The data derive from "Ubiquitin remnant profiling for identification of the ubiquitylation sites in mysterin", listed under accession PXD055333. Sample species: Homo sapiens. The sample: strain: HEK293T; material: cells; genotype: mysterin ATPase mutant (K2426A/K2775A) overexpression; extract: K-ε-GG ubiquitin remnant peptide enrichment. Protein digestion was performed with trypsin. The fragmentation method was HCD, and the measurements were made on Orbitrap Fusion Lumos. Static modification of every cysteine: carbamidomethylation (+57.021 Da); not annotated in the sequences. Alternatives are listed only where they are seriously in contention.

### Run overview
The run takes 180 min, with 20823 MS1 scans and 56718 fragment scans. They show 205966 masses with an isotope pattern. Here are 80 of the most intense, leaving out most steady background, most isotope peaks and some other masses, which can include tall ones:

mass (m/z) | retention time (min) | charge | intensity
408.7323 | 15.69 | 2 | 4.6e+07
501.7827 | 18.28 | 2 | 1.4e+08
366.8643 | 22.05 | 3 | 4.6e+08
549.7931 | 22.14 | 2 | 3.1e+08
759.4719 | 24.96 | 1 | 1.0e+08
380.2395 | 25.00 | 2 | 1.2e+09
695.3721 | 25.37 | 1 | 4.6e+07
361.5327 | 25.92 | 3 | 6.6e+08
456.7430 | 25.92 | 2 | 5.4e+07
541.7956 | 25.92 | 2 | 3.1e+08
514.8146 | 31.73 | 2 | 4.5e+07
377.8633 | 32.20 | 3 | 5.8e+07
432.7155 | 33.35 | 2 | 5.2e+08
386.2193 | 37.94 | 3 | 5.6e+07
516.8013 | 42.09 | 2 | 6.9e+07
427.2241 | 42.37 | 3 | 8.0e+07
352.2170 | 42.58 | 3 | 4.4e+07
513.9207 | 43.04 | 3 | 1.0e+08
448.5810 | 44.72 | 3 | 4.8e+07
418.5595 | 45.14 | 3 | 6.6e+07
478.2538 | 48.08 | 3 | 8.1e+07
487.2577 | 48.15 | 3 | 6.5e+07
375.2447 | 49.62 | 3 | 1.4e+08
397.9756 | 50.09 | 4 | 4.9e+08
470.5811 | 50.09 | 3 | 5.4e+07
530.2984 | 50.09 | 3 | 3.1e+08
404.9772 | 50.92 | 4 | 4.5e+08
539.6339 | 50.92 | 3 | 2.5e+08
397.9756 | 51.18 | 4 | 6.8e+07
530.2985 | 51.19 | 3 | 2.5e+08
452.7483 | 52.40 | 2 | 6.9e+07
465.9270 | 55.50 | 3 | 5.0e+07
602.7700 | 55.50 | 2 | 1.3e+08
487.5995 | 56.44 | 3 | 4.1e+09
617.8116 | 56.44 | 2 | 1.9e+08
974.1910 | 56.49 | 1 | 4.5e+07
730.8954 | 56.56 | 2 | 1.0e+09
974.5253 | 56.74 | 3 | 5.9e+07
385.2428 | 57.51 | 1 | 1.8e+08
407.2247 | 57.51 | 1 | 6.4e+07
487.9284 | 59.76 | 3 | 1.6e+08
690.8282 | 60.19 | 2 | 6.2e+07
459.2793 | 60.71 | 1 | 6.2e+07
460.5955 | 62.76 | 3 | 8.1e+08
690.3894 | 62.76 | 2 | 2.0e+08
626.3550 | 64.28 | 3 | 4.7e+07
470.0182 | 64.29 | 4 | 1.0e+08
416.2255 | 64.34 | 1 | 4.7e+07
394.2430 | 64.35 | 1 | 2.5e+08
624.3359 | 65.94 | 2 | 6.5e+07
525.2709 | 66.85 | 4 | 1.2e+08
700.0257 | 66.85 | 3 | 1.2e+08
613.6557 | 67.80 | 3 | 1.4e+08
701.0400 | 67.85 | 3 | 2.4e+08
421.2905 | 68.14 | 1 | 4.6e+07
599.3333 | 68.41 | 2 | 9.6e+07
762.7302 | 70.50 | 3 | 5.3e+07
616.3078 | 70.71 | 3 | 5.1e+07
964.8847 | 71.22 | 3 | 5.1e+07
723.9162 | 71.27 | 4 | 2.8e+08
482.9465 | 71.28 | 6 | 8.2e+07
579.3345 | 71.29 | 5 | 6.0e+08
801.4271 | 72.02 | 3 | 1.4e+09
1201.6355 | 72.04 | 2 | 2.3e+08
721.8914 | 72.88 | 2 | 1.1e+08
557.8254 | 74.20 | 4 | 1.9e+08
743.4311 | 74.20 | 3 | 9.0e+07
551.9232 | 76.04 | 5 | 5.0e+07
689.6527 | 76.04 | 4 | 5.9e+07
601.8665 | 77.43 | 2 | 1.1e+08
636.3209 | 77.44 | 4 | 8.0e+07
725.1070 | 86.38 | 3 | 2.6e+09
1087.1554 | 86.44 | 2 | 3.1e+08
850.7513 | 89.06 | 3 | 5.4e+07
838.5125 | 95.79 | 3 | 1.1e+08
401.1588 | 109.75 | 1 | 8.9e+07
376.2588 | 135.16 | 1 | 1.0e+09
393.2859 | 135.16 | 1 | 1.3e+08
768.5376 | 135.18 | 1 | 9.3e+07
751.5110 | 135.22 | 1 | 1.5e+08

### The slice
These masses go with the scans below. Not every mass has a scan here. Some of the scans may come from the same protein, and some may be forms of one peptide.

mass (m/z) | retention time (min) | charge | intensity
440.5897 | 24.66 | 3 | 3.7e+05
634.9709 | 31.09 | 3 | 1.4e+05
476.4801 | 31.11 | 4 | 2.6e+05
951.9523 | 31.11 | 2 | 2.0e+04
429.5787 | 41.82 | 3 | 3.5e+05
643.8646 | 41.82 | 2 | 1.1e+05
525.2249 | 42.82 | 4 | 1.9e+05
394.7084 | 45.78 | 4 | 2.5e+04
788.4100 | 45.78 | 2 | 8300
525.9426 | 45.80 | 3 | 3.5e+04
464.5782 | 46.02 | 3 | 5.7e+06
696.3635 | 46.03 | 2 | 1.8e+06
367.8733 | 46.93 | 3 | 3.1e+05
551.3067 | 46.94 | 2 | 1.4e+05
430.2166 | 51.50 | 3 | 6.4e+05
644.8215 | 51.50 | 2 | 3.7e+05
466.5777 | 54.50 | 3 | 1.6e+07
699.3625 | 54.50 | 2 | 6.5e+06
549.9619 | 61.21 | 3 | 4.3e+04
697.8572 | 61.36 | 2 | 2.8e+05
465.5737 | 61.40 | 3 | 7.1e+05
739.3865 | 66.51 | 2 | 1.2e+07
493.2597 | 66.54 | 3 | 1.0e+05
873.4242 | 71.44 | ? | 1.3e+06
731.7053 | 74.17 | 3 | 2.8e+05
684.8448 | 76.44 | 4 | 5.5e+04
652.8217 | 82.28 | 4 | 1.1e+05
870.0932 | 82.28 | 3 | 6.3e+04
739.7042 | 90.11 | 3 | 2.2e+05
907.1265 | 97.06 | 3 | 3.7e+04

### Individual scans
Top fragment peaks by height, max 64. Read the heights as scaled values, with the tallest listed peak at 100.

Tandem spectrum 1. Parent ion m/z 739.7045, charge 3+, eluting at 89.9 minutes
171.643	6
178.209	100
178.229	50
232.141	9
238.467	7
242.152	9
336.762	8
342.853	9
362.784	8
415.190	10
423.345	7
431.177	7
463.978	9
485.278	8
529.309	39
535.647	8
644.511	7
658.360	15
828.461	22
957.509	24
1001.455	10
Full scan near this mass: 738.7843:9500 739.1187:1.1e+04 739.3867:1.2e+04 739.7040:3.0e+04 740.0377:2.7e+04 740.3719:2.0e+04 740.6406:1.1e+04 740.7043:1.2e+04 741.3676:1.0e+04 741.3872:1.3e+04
Peak assignments: y2 232.141; y5 529.309; y6 658.360; y8 828.461; y9 957.509; b5 415.190; b10-H2O 1001.455
Matches:
* GGAQTPLYCALQEGIEPLSGR, 90%

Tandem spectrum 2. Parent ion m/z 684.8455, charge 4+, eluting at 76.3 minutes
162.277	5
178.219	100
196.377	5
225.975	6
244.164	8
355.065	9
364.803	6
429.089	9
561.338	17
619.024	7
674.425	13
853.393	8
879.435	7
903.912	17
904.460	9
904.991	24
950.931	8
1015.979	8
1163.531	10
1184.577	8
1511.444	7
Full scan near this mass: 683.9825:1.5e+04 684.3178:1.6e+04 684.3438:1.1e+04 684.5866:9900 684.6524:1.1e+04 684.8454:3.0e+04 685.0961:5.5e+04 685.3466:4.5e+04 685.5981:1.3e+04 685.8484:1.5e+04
Peak assignments: y12 2+ 853.393; y13 2+ 903.912; b5 561.338; b6 674.425
Matches:
* KGLVYIQQTDDSLIHFCWK[GG]DR, 60%

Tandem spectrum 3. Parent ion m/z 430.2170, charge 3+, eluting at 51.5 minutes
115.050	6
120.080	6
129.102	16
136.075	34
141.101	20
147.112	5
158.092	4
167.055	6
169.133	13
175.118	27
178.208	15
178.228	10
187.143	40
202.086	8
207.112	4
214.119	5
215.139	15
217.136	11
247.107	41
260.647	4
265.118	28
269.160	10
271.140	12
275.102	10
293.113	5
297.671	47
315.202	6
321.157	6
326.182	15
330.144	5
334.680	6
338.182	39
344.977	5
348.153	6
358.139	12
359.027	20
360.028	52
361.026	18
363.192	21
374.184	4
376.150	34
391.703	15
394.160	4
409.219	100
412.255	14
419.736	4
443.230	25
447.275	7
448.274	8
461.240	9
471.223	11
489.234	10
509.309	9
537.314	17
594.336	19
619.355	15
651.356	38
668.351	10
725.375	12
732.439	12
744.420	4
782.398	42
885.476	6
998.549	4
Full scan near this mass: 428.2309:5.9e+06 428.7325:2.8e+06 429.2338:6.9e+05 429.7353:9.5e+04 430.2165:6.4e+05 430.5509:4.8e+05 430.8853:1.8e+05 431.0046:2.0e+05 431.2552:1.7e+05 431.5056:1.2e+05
Peak assignments: y1 175.118; y2 338.182; y3 409.219; y4 651.356; y4 2+ 326.182; y5 782.398; y5 2+ 391.703; b2 293.113; b3 394.160; y1-NH3 158.092; y2-NH3 321.157; b2-H2O 275.102; b3-H2O 376.150; b4-H2O 489.234; a2 265.118; imm Y 136.075
Matches:
* EYTLMK[GG]AYR, 99%

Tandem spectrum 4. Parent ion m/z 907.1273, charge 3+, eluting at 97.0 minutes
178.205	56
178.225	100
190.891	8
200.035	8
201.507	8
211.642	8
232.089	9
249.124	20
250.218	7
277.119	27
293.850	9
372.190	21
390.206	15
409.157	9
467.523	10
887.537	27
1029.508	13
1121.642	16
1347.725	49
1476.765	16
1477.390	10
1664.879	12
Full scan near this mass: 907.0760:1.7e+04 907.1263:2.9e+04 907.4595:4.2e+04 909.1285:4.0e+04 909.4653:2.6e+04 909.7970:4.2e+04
Peak assignments: y8 887.537; y10 1121.642; y12 1347.725; y13 1476.765; b2 277.119; b3 390.206; b3-H2O 372.190; a2 249.124
Matches:
* EFIYYADVK[GG]EPESFPFVILGNK, 90%

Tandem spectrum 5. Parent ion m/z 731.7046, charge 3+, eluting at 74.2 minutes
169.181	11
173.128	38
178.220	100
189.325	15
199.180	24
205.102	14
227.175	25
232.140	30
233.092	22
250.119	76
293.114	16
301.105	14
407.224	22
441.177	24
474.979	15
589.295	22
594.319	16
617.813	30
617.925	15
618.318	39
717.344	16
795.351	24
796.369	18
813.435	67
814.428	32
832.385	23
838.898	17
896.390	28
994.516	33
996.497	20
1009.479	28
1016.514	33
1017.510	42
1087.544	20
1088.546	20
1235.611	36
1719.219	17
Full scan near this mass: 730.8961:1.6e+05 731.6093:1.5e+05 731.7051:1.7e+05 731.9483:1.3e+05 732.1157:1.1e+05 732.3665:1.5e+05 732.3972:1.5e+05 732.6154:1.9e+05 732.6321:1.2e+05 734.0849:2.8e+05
Peak assignments: -
Matches: not identified

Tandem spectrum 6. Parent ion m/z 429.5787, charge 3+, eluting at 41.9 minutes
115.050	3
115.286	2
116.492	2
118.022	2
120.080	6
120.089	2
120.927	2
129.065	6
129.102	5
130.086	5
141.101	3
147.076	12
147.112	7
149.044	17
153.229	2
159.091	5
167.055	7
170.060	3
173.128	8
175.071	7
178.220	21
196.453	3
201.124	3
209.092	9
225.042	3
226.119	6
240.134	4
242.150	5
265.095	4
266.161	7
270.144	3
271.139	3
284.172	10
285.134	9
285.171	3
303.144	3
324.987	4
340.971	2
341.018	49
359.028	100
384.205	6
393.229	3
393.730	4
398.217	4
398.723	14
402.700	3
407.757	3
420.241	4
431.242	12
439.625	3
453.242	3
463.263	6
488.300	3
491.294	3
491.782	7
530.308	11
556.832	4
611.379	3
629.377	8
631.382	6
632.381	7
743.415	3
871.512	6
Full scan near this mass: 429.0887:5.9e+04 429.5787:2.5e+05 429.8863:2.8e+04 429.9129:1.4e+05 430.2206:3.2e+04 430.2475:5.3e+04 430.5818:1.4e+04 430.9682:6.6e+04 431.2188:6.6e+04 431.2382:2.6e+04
Peak assignments: y1 147.112; y2 284.172; y3 431.242; y4 530.308; y5 629.377; y6 871.512; y8 2+ 556.832; b2 175.071; y1-H2O 129.102; y1-NH3 130.086; y2-H2O 266.161; y7-NH3 2+ 491.782; b3-H2O 270.144; a2 147.076; int VFH 384.205; imm F 120.080
Matches:
* SSIQK[GG]VVFHK, 99%

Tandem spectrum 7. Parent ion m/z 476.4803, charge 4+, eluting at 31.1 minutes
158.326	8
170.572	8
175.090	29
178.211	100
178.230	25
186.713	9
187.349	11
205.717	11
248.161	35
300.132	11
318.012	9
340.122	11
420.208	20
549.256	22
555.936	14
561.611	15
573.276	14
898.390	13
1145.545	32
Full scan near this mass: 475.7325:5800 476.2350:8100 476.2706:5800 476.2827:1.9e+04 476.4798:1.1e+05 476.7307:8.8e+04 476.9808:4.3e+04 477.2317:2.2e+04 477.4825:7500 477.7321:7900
Peak assignments: y2 248.161; y4 420.208; y5 549.256; y9 1145.545; y9 2+ 573.276; a2 175.090; int NNA 300.132
Matches:
* AMQNNAKPEQK[GG]EGDTK, 90%

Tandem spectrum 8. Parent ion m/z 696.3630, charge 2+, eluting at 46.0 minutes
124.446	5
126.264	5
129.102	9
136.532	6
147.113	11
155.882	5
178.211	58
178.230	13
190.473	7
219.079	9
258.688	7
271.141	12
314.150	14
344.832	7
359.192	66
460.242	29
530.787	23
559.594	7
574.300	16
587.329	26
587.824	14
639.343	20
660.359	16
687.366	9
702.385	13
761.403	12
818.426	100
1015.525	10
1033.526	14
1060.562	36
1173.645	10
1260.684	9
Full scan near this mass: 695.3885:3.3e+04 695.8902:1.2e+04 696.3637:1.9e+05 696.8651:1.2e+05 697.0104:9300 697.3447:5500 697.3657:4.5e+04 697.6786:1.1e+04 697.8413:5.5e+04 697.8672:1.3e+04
Peak assignments: y1 147.113; y3 359.192; y4 460.242; y6 660.359; y7 761.403; y8 818.426; y9 1060.562; y9 2+ 530.787; y10 1173.645; y10 2+ 587.329; y11 1260.684; b2 219.079; b4 574.300; b9 1033.526; y1-H2O 129.102; b3-H2O 314.150; b9-H2O 1015.525; precursor-H2O 2+ 687.366
Matches:
* MSLK[GG]GTTVTPDK, 99%

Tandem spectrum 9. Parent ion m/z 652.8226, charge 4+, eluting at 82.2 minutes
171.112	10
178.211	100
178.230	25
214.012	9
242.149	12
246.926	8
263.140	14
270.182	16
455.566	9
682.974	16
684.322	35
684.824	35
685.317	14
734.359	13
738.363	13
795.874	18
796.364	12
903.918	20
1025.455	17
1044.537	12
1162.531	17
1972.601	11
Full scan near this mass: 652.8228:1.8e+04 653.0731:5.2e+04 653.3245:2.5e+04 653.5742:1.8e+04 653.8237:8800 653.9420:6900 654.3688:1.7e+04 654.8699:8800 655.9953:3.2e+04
Peak assignments: y6 1025.455; y7 1162.531; y10 2+ 738.363; y11 2+ 795.874; y13 2+ 903.918; b2 171.112; b3 270.182
Matches:
* GLVYIQQTDDSLIHFCWK[GG]DR, 90%

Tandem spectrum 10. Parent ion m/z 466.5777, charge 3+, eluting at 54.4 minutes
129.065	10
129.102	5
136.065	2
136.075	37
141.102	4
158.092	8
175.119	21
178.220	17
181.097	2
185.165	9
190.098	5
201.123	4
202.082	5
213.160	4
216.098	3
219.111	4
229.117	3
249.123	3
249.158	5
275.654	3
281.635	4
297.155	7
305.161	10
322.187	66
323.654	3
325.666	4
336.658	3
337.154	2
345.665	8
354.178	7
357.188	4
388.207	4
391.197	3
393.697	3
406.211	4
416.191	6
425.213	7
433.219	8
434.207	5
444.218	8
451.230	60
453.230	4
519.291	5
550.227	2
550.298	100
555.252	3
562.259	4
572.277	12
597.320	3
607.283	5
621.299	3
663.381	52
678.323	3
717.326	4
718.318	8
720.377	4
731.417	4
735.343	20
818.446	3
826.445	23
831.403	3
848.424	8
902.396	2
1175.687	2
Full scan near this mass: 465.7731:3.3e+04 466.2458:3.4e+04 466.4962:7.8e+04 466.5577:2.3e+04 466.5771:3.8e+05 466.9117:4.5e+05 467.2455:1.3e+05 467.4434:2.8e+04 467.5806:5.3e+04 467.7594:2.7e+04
Peak assignments: y1 175.119; y2 322.187; y3 451.230; y4 550.298; y4 2+ 275.654; y5 663.381; y6 826.445; b2 129.065; b3 216.098; b5 572.277; b6 735.343; b7 848.424; y1-NH3 158.092; y2-NH3 305.161; y3-H2O 433.219; y3-NH3 434.207; b5-NH3 555.252; b6-H2O 717.326; b6-NH3 718.318; b7-NH3 831.403; int LV-CO 185.165; int VE-CO 201.123; int SN 202.082; int LV 213.160; int VE 229.117; int NK[GG] 357.188; int K[GG]Y 406.211; int SNK[GG] 444.218; int K[GG]YL 519.291; int SNK[GG]Y 607.283; imm Y 136.075
Matches:
* GASNK[GG]YLVEFR, 99%

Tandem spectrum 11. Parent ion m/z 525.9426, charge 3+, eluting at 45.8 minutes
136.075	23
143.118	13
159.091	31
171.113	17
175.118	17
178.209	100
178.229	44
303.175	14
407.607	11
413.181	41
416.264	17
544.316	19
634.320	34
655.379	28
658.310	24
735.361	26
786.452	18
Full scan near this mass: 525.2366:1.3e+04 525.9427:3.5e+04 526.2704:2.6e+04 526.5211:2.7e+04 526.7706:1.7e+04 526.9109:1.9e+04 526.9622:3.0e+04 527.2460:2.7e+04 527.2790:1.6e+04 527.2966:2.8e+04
Peak assignments: y1 175.118; y5 634.320; y6 735.361; b5 655.379; imm W 159.091
Matches:
* IK[GG]DIAWTEDSKR, 90%

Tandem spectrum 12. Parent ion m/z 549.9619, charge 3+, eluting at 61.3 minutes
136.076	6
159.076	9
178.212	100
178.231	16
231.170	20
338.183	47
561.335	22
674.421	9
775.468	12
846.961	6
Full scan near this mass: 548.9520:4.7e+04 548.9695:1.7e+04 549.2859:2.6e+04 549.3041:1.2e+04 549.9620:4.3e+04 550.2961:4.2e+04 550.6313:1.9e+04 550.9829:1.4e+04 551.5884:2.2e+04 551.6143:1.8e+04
Peak assignments: y5 561.335; y6 674.421; y7 775.468; a2 159.076
Matches:
* GESSGK[GG]NVTLPAVFK, 60%

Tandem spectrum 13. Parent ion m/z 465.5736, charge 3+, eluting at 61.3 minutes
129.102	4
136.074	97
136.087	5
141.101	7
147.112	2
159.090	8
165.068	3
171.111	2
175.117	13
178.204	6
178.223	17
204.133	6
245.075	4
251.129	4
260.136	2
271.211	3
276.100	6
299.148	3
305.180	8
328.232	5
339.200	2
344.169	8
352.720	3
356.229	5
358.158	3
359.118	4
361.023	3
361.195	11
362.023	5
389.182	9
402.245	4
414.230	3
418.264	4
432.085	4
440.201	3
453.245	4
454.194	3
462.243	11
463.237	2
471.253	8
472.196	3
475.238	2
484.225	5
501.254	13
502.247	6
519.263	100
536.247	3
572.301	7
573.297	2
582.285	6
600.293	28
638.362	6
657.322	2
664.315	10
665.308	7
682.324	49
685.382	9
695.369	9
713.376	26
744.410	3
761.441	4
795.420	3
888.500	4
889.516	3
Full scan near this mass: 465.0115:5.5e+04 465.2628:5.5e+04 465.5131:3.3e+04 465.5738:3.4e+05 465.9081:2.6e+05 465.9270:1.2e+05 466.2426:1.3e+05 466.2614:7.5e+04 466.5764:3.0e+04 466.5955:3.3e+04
Peak assignments: y1 175.117; y2 361.195; y3 462.243; y4 519.263; y4 2+ 260.136; y5 682.324; b2 356.229; b3 471.253; b4 600.293; b5 713.376; y2-NH3 344.169; y4-H2O 501.254; y4-H2O 2+ 251.129; y5-H2O 664.315; b2-NH3 339.200; b3-H2O 453.245; b4-H2O 582.285; b5-H2O 695.369; a2 328.232; a4 572.301; a5 685.382; int DE 245.075; int LDE 358.158; imm Y 136.074; imm W 159.090
Matches:
* K[GG]LDELYGTWR, 99%

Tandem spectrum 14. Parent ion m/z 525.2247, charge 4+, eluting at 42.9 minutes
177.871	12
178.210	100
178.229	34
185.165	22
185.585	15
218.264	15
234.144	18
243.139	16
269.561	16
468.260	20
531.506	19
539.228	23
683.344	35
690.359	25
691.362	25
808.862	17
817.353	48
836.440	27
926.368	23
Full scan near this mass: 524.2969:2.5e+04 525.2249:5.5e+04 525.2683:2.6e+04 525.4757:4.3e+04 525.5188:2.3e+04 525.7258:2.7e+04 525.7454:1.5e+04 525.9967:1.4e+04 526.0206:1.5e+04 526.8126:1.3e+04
Peak assignments: b13 2+ 817.353; b15 2+ 926.368
Matches:
* EGDTKDKK[GG]DEEEDMSLD, 20%
* EGDTKDK[GG]KDEEEDMSLD, 20%
* EGDTK[GG]DKKDEEEDMSLD, 20%
The site of the modification is ambiguous.

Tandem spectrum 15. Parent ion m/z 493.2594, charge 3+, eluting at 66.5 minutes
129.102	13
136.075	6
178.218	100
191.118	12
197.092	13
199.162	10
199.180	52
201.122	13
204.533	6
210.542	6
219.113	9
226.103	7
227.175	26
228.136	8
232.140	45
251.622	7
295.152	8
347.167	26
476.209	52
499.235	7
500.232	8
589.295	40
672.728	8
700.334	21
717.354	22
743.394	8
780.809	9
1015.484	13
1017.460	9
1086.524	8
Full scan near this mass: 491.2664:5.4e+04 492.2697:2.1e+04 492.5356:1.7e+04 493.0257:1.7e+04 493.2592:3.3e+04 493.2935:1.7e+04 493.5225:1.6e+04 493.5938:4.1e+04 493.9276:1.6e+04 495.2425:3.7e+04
Peak assignments: y2 232.140; y3 347.167; y4 589.295; y4 2+ 295.152; y5-H2O 700.334; b6-NH3 743.394; imm Y 136.075
Matches:
* GRQRYVEK[GG]DGR, 90%

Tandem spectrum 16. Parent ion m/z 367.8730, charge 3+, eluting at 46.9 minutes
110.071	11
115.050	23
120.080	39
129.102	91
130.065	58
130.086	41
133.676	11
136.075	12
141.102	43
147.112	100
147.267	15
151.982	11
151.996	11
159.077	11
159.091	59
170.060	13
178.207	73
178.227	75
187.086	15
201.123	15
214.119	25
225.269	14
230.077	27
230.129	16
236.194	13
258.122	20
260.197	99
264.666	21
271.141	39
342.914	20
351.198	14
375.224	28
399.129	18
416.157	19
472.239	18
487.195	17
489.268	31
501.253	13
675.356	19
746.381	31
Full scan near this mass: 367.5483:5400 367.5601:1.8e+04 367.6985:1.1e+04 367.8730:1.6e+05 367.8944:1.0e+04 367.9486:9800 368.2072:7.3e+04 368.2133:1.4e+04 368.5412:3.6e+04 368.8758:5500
Peak assignments: y1 147.112; y2 260.197; y3 375.224; y4 489.268; y5 675.356; y6 746.381; y1-H2O 129.102; y1-NH3 130.086; y4-NH3 472.239; int WND 416.157; int AWND 487.195; imm W 159.091
Matches:
* LK[GG]AWNDIK, 99%

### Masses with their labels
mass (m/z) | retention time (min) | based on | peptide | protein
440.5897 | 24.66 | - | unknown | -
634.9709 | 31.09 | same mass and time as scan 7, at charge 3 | AMQNNAKPEQK[GG]EGDTK | ADRM1
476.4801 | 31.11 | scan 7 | AMQNNAKPEQK[GG]EGDTK | ADRM1
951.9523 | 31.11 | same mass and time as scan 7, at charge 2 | AMQNNAKPEQK[GG]EGDTK | ADRM1
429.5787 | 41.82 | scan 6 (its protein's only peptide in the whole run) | SSIQK[GG]VVFHK | RRAGC (or a close relative) (rests on one peptide)
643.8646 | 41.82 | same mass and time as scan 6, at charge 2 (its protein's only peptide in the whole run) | SSIQK[GG]VVFHK | RRAGC (or a close relative) (rests on one peptide)
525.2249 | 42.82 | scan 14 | EGDTKDKK[GG]DEEEDMSLD (only a guess) | ADRM1, if the peptide is right
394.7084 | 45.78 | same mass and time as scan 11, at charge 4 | IK[GG]DIAWTEDSKR | WDR1
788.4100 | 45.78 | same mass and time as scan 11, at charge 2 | IK[GG]DIAWTEDSKR | WDR1
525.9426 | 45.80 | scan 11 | IK[GG]DIAWTEDSKR | WDR1
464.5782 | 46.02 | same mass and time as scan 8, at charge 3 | MSLK[GG]GTTVTPDK | ADRM1
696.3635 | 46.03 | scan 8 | MSLK[GG]GTTVTPDK | ADRM1
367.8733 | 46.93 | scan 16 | LK[GG]AWNDIK | RPL4
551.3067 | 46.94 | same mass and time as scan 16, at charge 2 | LK[GG]AWNDIK | RPL4
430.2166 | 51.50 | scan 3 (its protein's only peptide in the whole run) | EYTLMK[GG]AYR | CLDND1 (rests on one peptide)
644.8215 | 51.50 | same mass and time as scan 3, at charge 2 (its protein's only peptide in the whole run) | EYTLMK[GG]AYR | CLDND1 (rests on one peptide)
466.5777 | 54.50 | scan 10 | GASNK[GG]YLVEFR | ADRM1
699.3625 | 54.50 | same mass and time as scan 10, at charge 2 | GASNK[GG]YLVEFR | ADRM1
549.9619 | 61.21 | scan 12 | GESSGK[GG]NVTLPAVFK (uncertain) | RPL4, if the peptide is right
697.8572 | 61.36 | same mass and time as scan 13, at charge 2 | K[GG]LDELYGTWR | RPL4
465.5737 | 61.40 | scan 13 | K[GG]LDELYGTWR | RPL4
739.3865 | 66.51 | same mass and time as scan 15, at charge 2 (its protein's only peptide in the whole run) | GRQRYVEK[GG]DGR | KCNJ9 (rests on one peptide)
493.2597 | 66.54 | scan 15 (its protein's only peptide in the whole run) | GRQRYVEK[GG]DGR | KCNJ9 (rests on one peptide)
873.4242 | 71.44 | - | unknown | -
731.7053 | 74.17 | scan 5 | unknown | -
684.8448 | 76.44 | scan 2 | KGLVYIQQTDDSLIHFCWK[GG]DR (uncertain) | ADRM1, if the peptide is right
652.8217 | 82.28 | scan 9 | GLVYIQQTDDSLIHFCWK[GG]DR | ADRM1
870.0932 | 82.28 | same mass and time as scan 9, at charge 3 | GLVYIQQTDDSLIHFCWK[GG]DR | ADRM1
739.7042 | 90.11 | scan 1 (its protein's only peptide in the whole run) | GGAQTPLYCALQEGIEPLSGR | DHRS13 (rests on one peptide)
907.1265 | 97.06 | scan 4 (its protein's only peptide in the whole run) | EFIYYADVK[GG]EPESFPFVILGNK | RAB9A (rests on one peptide)

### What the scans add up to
- Scans 7, 8, 9 and 10: 4 peptides of Proteasomal ubiquitin receptor ADRM1 (ADRM1, Q16186). These scans cover residues 17-27, 31-42, 45-64 and 380-395 of its 407 residues. Scans 2 and 14 may belong here too.
- Scans 13 and 16: 2 peptides of Large ribosomal subunit protein uL4 (RPL4, P36578). These scans cover residues 174-181 and 259-268 of its 427 residues. Scan 12 may belong here too.